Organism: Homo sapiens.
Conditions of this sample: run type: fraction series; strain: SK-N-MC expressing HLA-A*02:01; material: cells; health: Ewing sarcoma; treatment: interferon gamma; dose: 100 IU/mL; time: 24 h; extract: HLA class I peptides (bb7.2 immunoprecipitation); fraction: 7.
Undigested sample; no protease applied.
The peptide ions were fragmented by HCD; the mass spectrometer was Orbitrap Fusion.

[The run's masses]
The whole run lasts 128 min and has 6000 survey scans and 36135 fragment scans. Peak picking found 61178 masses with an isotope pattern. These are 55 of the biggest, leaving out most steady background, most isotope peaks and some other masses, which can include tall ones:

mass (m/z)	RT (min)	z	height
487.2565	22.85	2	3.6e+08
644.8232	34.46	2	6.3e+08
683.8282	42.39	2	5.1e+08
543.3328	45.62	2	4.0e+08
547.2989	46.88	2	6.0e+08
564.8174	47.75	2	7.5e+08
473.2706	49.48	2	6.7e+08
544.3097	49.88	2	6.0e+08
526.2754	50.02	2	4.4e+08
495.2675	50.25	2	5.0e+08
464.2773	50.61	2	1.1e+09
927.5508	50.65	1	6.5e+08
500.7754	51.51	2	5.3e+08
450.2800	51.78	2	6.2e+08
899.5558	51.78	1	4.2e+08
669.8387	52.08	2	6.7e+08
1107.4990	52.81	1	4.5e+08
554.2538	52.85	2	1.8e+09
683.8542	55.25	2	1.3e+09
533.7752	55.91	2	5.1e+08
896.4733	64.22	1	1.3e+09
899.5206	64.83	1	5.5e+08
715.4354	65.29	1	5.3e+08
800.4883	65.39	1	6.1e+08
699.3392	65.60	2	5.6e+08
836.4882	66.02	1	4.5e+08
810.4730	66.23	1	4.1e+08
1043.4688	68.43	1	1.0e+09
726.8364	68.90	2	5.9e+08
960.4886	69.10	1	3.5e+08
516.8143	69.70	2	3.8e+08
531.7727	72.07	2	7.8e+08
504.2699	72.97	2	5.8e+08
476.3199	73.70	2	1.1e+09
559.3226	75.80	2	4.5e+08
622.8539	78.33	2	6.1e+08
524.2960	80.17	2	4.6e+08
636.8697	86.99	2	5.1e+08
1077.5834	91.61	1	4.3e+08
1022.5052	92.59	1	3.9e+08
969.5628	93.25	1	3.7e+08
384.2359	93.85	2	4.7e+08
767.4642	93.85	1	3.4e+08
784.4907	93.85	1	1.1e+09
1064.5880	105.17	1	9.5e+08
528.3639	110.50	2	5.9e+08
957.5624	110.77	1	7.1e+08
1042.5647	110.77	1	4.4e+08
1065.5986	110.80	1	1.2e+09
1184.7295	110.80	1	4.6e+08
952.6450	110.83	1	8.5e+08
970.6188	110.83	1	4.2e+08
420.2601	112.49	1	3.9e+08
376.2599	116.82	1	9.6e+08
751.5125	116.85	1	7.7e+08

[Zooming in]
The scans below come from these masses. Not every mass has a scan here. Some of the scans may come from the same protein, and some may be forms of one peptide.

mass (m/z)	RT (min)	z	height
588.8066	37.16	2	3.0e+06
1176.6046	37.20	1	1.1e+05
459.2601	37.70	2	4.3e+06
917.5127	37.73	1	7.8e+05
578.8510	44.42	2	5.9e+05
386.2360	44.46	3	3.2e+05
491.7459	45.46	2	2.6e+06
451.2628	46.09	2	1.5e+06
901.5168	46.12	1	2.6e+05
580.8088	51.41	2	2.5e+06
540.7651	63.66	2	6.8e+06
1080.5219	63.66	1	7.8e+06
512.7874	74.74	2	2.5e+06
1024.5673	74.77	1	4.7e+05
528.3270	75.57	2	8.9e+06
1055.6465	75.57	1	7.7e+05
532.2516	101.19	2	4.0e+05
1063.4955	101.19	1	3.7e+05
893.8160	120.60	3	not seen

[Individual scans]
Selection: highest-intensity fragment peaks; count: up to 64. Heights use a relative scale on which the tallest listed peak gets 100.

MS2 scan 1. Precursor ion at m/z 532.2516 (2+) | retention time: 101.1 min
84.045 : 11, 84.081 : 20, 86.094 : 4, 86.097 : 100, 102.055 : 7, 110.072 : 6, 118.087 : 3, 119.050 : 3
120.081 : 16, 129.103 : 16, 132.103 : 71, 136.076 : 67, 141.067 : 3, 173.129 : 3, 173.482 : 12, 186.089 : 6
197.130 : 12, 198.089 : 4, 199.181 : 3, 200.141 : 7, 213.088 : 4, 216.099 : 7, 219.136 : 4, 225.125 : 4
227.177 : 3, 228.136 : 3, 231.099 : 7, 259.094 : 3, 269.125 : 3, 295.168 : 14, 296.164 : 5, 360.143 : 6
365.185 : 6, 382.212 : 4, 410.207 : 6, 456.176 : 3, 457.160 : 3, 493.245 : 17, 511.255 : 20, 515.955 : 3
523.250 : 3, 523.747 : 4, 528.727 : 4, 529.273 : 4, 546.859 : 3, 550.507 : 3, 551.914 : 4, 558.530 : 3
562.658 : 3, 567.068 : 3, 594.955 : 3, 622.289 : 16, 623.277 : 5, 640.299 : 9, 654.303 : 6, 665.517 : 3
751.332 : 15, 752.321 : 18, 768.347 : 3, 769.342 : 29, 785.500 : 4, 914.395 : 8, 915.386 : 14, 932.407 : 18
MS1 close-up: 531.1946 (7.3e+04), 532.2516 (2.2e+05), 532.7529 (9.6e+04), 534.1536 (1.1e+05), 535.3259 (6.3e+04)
What each peak is: y1 +I (132.103) | y2 +Y (295.168) | y5 +TEE (654.303) | y6 +N (768.347) | b2 +(pyro)-QL (225.125) | b3 +A (296.164) | b4 +N (410.207) | b5 +T (511.255) | b6 +E (640.299) | b7 +E (769.342) | b8 +Y (932.407) | b5-18 (493.245) | b6-18 (622.289) | b6-17 (623.277) | b7-18 (751.332) | b7-17 (752.321) | b8-18 (914.395) | b8-17 (915.386) | a1 (84.045) | a2 (197.130) | a4 (382.212) | precursor-18^2+ (523.250) | precursor-17^2+ (523.747) | AN internal (186.089) | NT-18 internal (198.089) | TE-18 internal (213.088) | NT internal (216.099) | TE internal (231.099) | EE internal (259.094) | TEE internal (360.143) | imm. L/I (86.097) | imm. E (102.055) | imm. Y (136.076)
Best match: (pyro)-QLANTEEYI - near certain

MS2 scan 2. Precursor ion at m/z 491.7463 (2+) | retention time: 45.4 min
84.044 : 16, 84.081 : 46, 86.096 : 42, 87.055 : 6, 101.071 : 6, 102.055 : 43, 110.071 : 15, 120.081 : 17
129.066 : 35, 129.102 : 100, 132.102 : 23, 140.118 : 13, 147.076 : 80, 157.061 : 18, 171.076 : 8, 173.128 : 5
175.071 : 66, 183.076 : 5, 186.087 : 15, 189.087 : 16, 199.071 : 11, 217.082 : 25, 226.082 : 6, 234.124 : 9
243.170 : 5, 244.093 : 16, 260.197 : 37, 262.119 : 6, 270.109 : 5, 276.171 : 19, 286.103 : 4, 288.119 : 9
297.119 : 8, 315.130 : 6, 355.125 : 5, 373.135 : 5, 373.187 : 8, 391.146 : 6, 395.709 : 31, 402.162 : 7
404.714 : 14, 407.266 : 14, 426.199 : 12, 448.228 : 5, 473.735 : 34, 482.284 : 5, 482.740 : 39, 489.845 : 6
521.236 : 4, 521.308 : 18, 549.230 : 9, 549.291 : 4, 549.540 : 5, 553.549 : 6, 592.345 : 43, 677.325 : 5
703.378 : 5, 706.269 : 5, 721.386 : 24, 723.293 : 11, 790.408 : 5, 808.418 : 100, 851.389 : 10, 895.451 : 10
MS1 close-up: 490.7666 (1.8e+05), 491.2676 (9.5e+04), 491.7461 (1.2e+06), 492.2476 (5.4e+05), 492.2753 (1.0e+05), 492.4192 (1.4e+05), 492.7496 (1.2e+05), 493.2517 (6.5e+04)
What each peak is: y1 +L (132.102) | y2 +K (260.197) | y3 +F (407.266) | y4 +N (521.308) | y5 +A (592.345) | y6 +E (721.386) | y7 +S (808.418) | y7^2+ (404.714) | y8 +S (895.451) | y8^2+ (448.228) | b2 +SS (175.071) | b4 +SE (391.146) | b7 +ANF (723.293) | b8 +K (851.389) | b8^2+ (426.199) | y2-17 (243.170) | y6-18 (703.378) | y7-18 (790.408) | y7-18^2+ (395.709) | b2-18 (157.061) | b3-18 (244.093) | b4-18 (373.135) | b7-17 (706.269) | a2 (147.076) | precursor-18^2+ (482.740) | AN internal (186.087) | SE-28 internal (189.087) | SE-18 internal (199.071) | SE internal (217.082) | NF-28 internal (234.124) | NF internal (262.119) | SEA-18 internal (270.109) | FK internal (276.171) | SEA internal (288.119) | EAN-18 internal (297.119) | EAN internal (315.130) | SEAN internal (402.162) | imm. E-18 (84.044) | imm. K-17 (84.081) | imm. L/I (86.096) | imm. N (87.055) | imm. E (102.055) | imm. F (120.081)
Best match: SSSEANFKL - near certain

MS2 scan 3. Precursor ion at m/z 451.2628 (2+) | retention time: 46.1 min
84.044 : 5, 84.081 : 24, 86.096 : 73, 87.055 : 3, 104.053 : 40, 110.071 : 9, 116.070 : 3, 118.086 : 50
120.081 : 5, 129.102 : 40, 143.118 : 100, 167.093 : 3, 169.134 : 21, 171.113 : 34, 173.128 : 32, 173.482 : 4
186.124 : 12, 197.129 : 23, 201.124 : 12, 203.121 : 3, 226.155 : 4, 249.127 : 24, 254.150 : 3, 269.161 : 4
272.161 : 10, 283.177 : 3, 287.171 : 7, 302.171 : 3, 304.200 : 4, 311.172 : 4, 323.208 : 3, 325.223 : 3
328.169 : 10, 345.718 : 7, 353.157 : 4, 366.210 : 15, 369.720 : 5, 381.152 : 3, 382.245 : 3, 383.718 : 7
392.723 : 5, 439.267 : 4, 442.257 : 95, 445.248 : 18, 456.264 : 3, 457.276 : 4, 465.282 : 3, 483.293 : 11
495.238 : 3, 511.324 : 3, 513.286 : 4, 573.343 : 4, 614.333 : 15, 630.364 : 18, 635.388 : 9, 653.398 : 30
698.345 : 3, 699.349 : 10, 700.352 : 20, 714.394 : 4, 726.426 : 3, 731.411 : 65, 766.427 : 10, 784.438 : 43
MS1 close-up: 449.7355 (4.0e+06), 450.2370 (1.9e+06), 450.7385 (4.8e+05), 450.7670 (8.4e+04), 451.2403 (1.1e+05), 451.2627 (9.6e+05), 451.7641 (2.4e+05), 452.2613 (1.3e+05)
What each peak is: y1 +V (118.086) | y2 +M (249.127) | y4 +PV (445.248) | y5 +K (573.343) | y5^2+ (287.171) | y6 +G (630.364) | y7 +T (731.411) | y7^2+ (366.210) | b2 +GL (171.113) | b3 +T (272.161) | b5 +GK (457.276) | b7 +PV (653.398) | b8 +M (784.438) | b8^2+ (392.723) | b3-18 (254.150) | b4-18 (311.172) | b5-18 (439.267) | b7-18 (635.388) | b8-18 (766.427) | b8-18^2+ (383.718) | a2 (143.118) | precursor-18^2+ (442.257) | PV-28 internal (169.134) | GK internal (186.124) | PV internal (197.129) | KP internal (226.155) | GKP internal (283.177) | KPV internal (325.223) | PVM internal (328.169) | GKPV internal (382.245) | KPVM internal (456.264) | imm. K-17 (84.081) | imm. L/I (86.096) | imm. M (104.053)
Best match: GLTGKPVMV - near certain

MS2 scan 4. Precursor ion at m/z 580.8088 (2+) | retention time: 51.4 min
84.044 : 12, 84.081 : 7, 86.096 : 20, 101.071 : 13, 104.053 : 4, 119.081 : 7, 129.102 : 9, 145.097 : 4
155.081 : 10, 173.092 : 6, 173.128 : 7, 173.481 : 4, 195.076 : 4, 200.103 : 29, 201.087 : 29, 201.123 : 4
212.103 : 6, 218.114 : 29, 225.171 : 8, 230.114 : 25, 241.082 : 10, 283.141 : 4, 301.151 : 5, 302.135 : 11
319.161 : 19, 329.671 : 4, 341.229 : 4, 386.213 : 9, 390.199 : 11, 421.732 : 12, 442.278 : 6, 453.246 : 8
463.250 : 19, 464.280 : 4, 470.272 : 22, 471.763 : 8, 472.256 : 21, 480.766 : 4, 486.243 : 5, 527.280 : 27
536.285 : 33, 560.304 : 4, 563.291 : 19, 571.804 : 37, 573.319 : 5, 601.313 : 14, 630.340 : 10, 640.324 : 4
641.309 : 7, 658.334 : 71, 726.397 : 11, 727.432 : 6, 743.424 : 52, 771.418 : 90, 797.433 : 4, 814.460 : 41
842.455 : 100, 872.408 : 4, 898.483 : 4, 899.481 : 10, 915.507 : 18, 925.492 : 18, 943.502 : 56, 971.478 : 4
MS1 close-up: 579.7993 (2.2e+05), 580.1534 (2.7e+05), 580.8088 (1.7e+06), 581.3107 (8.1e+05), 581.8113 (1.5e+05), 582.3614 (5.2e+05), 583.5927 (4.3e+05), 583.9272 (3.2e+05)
What each peak is: y2 +QA (218.114) | y3 +T (319.161) | y4 +A (390.199) | y6 +GL (560.304) | b3 +RLA (341.229) | b4 +E (470.272) | b5 +M (601.313) | b6 +G (658.334) | b6^2+ (329.671) | b7 +L (771.418) | b7^2+ (386.213) | b8 +A (842.455) | b8^2+ (421.732) | b9 +T (943.502) | b9^2+ (472.256) | b10^2+ +Q (536.285) | y2-18 (200.103) | y2-17 (201.087) | y3-18 (301.151) | y3-17 (302.135) | b4-17 (453.246) | b6-18 (640.324) | b6-17 (641.309) | b9-18 (925.492) | b9-18^2+ (463.250) | b10-18^2+ (527.280) | a4 (442.278) | a5 (573.319) | a6 (630.340) | a7 (743.424) | a8 (814.460) | a9 (915.507) | precursor-18^2+ (571.804) | AT-28 internal (145.097) | AT-18 internal (155.081) | AT internal (173.092) | TQ-18 internal (212.103) | TQ internal (230.114) | imm. E-18 (84.044) | imm. L/I (86.096) | imm. Q (101.071) | imm. M (104.053)
Best match: RLAEMGLATQA - near certain

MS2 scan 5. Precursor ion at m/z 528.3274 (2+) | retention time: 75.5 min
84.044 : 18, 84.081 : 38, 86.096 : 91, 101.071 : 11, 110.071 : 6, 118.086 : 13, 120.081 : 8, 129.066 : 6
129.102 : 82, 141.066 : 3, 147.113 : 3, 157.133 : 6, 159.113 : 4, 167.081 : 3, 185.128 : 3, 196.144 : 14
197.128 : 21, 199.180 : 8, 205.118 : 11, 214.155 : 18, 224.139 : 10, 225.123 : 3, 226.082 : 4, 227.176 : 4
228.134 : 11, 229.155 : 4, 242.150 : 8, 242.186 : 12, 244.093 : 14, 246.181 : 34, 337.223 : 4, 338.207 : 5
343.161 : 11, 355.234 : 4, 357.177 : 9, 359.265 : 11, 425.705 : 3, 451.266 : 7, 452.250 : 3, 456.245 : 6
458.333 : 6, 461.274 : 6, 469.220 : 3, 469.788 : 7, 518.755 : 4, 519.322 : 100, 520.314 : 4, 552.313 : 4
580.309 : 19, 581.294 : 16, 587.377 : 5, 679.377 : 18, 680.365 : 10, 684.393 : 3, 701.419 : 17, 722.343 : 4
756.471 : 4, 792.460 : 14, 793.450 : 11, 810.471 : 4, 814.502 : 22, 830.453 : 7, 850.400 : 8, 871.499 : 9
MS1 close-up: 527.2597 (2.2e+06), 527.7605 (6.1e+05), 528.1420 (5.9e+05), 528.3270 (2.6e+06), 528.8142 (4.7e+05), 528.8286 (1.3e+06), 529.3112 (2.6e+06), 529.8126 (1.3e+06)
What each peak is: y1 +V (118.086) | y2 +K (246.181) | y3 +L (359.265) | y4 +V (458.333) | y5 +E (587.377) | y6 +N (701.419) | y7 +L (814.502) | b2 +QL (242.150) | b3 +L (355.234) | b7 (810.471) | b8^2+ +K (469.788) | y2-17 (229.155) | y6-17 (684.393) | b2-18 (224.139) | b2-17 (225.123) | b3-18 (337.223) | b3-17 (338.207) | b4-18 (451.266) | b4-17 (452.250) | b5-18 (580.309) | b5-17 (581.294) | b6-18 (679.377) | b6-17 (680.365) | b7-18 (792.460) | b7-17 (793.450) | b8-17^2+ (461.274) | a1 (101.071) | a2 (214.155) | precursor-18^2+ (519.322) | LL-28 internal (199.180) | NE-18 internal (226.082) | LL internal (227.176) | LN internal (228.134) | LK internal (242.186) | NE internal (244.093) | NEV internal (343.161) | LNE internal (357.177) | LNEV internal (456.245) | imm. E-18 (84.044) | imm. K-17 (84.081) | imm. L/I (86.096)
Best match: QLLNEVLKV - near certain

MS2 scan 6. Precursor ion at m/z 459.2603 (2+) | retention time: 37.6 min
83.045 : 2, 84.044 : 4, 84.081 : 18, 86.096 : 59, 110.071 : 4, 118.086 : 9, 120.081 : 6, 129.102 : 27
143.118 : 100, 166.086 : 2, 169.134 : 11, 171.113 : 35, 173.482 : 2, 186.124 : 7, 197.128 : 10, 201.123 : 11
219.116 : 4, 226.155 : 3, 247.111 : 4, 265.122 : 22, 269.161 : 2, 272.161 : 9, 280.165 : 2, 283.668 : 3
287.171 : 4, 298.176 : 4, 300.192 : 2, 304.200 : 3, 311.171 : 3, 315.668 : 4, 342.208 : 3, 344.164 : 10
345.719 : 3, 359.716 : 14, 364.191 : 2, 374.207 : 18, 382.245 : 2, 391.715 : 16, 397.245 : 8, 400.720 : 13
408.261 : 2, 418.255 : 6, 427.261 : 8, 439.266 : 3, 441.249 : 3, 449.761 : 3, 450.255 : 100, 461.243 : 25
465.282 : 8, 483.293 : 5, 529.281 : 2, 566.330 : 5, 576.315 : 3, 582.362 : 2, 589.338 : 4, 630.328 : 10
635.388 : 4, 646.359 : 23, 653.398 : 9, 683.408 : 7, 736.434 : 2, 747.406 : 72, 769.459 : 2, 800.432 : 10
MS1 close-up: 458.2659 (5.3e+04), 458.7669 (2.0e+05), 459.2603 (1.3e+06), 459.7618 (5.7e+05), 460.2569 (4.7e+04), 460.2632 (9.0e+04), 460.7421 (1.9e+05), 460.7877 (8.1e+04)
Compared with scan 3, this peptide measures about 15.99 Da heavier. The peaks in common include that scan's b2, b3, b7 and y1. Shifted by that mass, divided by the ion's charge: that scan's b8 to 800.432, b8^2+ to 400.720, y2 to 265.122, y4 to 461.243, y5 to 589.338.
What each peak is: y1 +V (118.086) | y2 +M(ox) (265.122) | y3 +V (364.191) | y4 +P (461.243) | y5 +K (589.338) | y6 +G (646.359) | y7 +T (747.406) | y7^2+ (374.207) | b2 +GL (171.113) | b3 +T (272.161) | b7 (653.398) | b8 +M(ox) (800.432) | b8^2+ (400.720) | y2-64 (201.123) | y2-18 (247.111) | y3-64 (300.192) | y4-64 (397.245) | y6-64 (582.362) | y7-64 (683.408) | y7-64^2+ (342.208) | b4-18 (311.171) | b5-18 (439.266) | b7-18 (635.388) | b8-64 (736.434) | b8-18^2+ (391.715) | a2 (143.118) | precursor-64^2+ (427.261) | precursor-18^2+ (450.255) | PV-28 internal (169.134) | GK internal (186.124) | PV internal (197.128) | KP internal (226.155) | TGK-18 internal (269.161) | TGK internal (287.171) | PVM(ox) internal (344.164) | GKPV internal (382.245) | imm. K-17 (84.081) | imm. L/I (86.096)
Best match: GLTGKPVM(ox)V - near certain

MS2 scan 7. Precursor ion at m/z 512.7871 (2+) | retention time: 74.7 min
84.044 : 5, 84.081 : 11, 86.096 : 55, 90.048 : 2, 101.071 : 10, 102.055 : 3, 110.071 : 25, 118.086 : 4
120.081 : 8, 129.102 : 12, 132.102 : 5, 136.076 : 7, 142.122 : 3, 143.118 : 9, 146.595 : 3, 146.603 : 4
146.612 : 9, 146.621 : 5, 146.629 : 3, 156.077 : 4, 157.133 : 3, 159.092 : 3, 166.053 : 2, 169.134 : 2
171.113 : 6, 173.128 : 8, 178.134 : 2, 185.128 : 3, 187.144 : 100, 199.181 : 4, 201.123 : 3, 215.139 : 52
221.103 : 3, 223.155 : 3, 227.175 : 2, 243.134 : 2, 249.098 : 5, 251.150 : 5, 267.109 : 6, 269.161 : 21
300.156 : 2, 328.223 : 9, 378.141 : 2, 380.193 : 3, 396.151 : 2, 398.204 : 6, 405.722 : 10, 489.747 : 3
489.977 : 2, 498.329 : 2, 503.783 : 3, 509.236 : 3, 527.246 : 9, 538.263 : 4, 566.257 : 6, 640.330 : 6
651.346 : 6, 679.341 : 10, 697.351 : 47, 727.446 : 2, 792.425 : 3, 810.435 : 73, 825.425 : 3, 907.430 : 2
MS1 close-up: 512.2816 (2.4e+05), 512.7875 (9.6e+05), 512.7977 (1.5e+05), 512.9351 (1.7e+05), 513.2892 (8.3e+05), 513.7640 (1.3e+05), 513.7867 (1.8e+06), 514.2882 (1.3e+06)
What each peak is: y1 +L (132.102) | y2 +H (269.161) | y3 +E (398.204) | y4 +E (527.246) | y5 +L (640.330) | y6 +G (697.351) | y7 +L (810.435) | y7^2+ (405.722) | b2 +TL (215.139) | b3 +L (328.223) | b5 +GL (498.329) | y2-18 (251.150) | y3-18 (380.193) | y4-18 (509.236) | y6-18 (679.341) | y7-18 (792.425) | a2 (187.144) | precursor-18^2+ (503.783) | LG-28 internal (143.118) | LG internal (171.113) | LL-28 internal (199.181) | LL internal (227.175) | LE internal (243.134) | EH-18 internal (249.098) | EH internal (267.109) | GLE internal (300.156) | EEH-18 internal (378.141) | EEH internal (396.151) | imm. E-18 (84.044) | imm. L/I (86.096) | imm. E (102.055) | imm. H (110.071)
Best match: TLLGLEEHL - near certain

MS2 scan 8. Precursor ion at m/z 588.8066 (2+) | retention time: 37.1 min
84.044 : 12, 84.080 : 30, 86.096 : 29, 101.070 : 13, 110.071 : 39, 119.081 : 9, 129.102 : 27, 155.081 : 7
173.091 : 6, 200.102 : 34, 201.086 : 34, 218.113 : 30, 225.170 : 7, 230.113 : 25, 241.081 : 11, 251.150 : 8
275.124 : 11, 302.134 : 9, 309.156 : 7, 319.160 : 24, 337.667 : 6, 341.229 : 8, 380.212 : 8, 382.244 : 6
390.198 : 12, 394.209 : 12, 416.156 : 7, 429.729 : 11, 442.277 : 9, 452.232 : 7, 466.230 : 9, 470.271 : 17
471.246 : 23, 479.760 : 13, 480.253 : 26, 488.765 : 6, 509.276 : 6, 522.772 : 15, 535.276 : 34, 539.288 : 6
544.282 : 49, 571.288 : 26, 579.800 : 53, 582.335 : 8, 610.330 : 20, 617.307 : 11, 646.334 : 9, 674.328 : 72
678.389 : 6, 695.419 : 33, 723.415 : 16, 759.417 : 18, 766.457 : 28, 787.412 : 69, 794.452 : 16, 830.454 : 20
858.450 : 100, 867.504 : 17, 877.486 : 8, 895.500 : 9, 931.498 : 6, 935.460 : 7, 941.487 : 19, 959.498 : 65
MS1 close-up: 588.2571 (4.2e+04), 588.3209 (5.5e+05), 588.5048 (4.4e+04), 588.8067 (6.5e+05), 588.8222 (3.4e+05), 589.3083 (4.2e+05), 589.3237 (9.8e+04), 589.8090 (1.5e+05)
Compared with scan 4, the neutral mass is about 16.00 Da heavier. Recurring here: that scan's b3, b4, y2, y3 and y4. Moved by the same mass, divided by the ion's charge: that scan's b5 to 617.307, b6 to 674.328, b6^2+ to 337.667, b7 to 787.412, b7^2+ to 394.209.
What each peak is: y2 +QA (218.113) | y3 +T (319.160) | y4 +A (390.198) | b3 +RLA (341.229) | b4 +E (470.271) | b5 +M(ox) (617.307) | b5^2+ (309.156) | b6 +G (674.328) | b6^2+ (337.667) | b7 +L (787.412) | b7^2+ (394.209) | b8 +A (858.450) | b8^2+ (429.729) | b9 +T (959.498) | b9^2+ (480.253) | b10^2+ +Q (544.282) | y2-18 (200.102) | y2-17 (201.086) | y3-17 (302.134) | b6-64 (610.330) | b7-64 (723.415) | b8-64 (794.452) | b9-64 (895.500) | b9-18 (941.487) | b9-18^2+ (471.246) | b10-18^2+ (535.276) | a4 (442.277) | a6 (646.334) | a7 (759.417) | a8 (830.454) | a9 (931.498) | precursor-18^2+ (579.800) | AT-18 internal (155.081) | AT internal (173.091) | TQ internal (230.113) | imm. E-18 (84.044) | imm. L/I (86.096) | imm. Q (101.070)
Best match: RLAEM(ox)GLATQA - near certain

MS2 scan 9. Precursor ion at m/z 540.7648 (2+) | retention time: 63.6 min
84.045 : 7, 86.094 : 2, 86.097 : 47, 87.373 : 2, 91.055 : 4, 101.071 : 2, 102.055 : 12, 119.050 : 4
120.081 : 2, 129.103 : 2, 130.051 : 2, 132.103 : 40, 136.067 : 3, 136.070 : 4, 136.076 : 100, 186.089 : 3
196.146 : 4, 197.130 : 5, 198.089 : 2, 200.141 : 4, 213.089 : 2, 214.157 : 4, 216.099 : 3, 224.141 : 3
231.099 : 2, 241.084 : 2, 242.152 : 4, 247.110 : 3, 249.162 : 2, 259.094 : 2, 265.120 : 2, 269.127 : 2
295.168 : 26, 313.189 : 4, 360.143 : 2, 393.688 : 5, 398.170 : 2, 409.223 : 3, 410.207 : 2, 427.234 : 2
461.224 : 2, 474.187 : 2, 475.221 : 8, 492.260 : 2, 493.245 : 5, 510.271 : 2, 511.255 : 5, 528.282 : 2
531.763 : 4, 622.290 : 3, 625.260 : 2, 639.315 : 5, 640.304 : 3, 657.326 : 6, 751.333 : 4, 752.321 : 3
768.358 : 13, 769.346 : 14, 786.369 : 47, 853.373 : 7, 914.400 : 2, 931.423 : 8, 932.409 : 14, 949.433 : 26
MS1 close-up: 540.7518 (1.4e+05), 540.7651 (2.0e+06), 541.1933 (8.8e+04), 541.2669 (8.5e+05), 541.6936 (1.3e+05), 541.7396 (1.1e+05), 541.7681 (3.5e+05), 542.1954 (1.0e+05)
Against scan 1, the neutral mass is about 17.03 Da heavier. Recurring here: scan 1's y1 and y2. Moved by the same mass: that scan's b2 to 242.152, b3 to 313.189, b4 to 427.234, b5 to 528.282, b6 to 657.326.
What each peak is: y1 +I (132.103) | y2 +Y (295.168) | b2 +QL (242.152) | b3 +A (313.189) | b4 +N (427.234) | b5 +T (528.282) | b6 +E (657.326) | b7 +E (786.369) | b8 +Y (949.433) | b2-18 (224.141) | b4-18 (409.223) | b4-17 (410.207) | b5-18 (510.271) | b5-17 (511.255) | b6-18 (639.315) | b6-17 (640.304) | b7-18 (768.358) | b7-17 (769.346) | b8-18 (931.423) | b8-17 (932.409) | a1 (101.071) | a2 (214.157) | precursor-18^2+ (531.763) | AN internal (186.089) | NT-18 internal (198.089) | TE-18 internal (213.089) | NT internal (216.099) | TE internal (231.099) | EE-18 internal (241.084) | EE internal (259.094) | TEE internal (360.143) | NTEE internal (474.187) | imm. E-18 (84.045) | imm. L/I (86.097) | imm. E (102.055) | imm. Y (136.076)
Best match: QLANTEEYI - near certain

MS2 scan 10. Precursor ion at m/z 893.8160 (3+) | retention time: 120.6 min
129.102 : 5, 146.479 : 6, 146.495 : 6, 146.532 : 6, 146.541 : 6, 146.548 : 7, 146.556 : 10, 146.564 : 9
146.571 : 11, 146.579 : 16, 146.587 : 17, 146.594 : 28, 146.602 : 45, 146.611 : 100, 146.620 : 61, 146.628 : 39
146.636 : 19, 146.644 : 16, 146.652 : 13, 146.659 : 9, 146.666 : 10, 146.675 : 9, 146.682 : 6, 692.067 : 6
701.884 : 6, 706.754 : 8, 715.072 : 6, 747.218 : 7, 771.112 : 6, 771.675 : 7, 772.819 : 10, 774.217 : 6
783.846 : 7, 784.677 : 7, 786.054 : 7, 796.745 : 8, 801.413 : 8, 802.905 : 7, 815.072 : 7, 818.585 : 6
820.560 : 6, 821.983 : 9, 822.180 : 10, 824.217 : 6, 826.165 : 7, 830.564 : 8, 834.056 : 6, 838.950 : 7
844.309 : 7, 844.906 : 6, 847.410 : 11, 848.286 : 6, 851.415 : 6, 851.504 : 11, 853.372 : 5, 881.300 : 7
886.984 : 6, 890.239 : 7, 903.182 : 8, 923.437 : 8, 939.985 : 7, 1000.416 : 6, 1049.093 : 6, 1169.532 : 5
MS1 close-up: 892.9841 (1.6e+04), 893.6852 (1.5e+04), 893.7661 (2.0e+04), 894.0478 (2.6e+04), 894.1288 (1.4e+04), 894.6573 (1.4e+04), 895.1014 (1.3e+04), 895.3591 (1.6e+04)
What each peak is: no assignments
Best match: unidentified

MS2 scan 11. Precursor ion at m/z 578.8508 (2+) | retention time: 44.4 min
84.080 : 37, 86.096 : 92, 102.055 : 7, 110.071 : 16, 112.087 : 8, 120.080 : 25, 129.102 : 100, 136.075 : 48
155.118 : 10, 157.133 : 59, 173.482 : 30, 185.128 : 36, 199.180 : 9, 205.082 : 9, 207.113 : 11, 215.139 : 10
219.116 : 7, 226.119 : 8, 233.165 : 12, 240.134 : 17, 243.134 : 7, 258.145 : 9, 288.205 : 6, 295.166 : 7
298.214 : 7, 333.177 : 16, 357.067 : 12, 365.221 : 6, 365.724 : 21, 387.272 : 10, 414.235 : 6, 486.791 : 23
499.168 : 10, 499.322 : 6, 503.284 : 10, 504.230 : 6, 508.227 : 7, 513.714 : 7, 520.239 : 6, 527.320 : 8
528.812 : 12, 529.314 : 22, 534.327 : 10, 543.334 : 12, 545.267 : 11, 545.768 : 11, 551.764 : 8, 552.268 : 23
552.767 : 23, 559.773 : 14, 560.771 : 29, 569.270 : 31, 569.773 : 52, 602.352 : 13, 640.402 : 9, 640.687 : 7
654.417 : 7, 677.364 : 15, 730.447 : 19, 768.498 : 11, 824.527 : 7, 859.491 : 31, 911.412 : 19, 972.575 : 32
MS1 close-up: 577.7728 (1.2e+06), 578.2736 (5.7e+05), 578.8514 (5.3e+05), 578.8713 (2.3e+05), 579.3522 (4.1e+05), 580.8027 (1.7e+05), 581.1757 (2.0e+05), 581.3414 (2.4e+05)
What each peak is: y2 +DA (205.082) | y3 +K (333.177) | y5 +GI (503.284) | y6 +V (602.352) | y7 +K (730.447) | y7^2+ (365.724) | y8 +E (859.491) | y9 +I (972.575) | y9^2+ (486.791) | y10^2+ +L (543.334) | b2 +AL (185.128) | b3 +I (298.214) | b6 +EKV (654.417) | b8 +GI (824.527) | b10^2+ +KD (534.327) | a2 (157.133) | EKVG internal (414.235) | imm. K-17 (84.080) | imm. L/I (86.096) | imm. E (102.055)
Best match: ALIEKVGIKDA - near certain

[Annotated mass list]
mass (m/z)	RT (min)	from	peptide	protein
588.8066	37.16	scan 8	RLAEM(ox)GLATQA	SEC16A
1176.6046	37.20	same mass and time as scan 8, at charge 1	RLAEM(ox)GLATQA	SEC16A
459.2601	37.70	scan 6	GLTGKPVM(ox)V	SNRPF
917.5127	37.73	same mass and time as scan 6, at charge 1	GLTGKPVM(ox)V	SNRPF
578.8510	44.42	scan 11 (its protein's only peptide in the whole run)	ALIEKVGIKDA	WDR35 (rests on one peptide)
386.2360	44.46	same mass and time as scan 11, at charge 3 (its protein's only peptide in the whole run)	ALIEKVGIKDA	WDR35 (rests on one peptide)
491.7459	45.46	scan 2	SSSEANFKL	HAUS6
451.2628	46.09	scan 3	GLTGKPVMV	SNRPF
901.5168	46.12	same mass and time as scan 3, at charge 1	GLTGKPVMV	SNRPF
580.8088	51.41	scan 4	RLAEMGLATQA	SEC16A
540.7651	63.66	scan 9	QLANTEEYI	SNRPF
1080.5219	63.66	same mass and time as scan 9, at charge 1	QLANTEEYI	SNRPF
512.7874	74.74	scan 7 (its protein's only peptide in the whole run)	TLLGLEEHL	TKFC (rests on one peptide)
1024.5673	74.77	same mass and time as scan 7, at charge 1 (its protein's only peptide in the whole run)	TLLGLEEHL	TKFC (rests on one peptide)
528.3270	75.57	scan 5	QLLNEVLKV	HAUS6
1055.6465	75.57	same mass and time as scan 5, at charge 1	QLLNEVLKV	HAUS6
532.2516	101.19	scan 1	(pyro)-QLANTEEYI	SNRPF
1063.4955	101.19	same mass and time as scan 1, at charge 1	(pyro)-QLANTEEYI	SNRPF
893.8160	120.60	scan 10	not assigned	-

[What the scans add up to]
- Scans 1, 3, 6 and 9: 2 peptides of Small nuclear ribonucleoprotein F (SNRPF, P62306). These scans cover residues 13-21 and 43-51 of its 86 residues.
- Scans 2 and 5: 2 peptides of HAUS augmin-like complex subunit 6 (HAUS6, Q7Z4H7). These scans cover residues 309-317 and 793-801 of its 955 residues.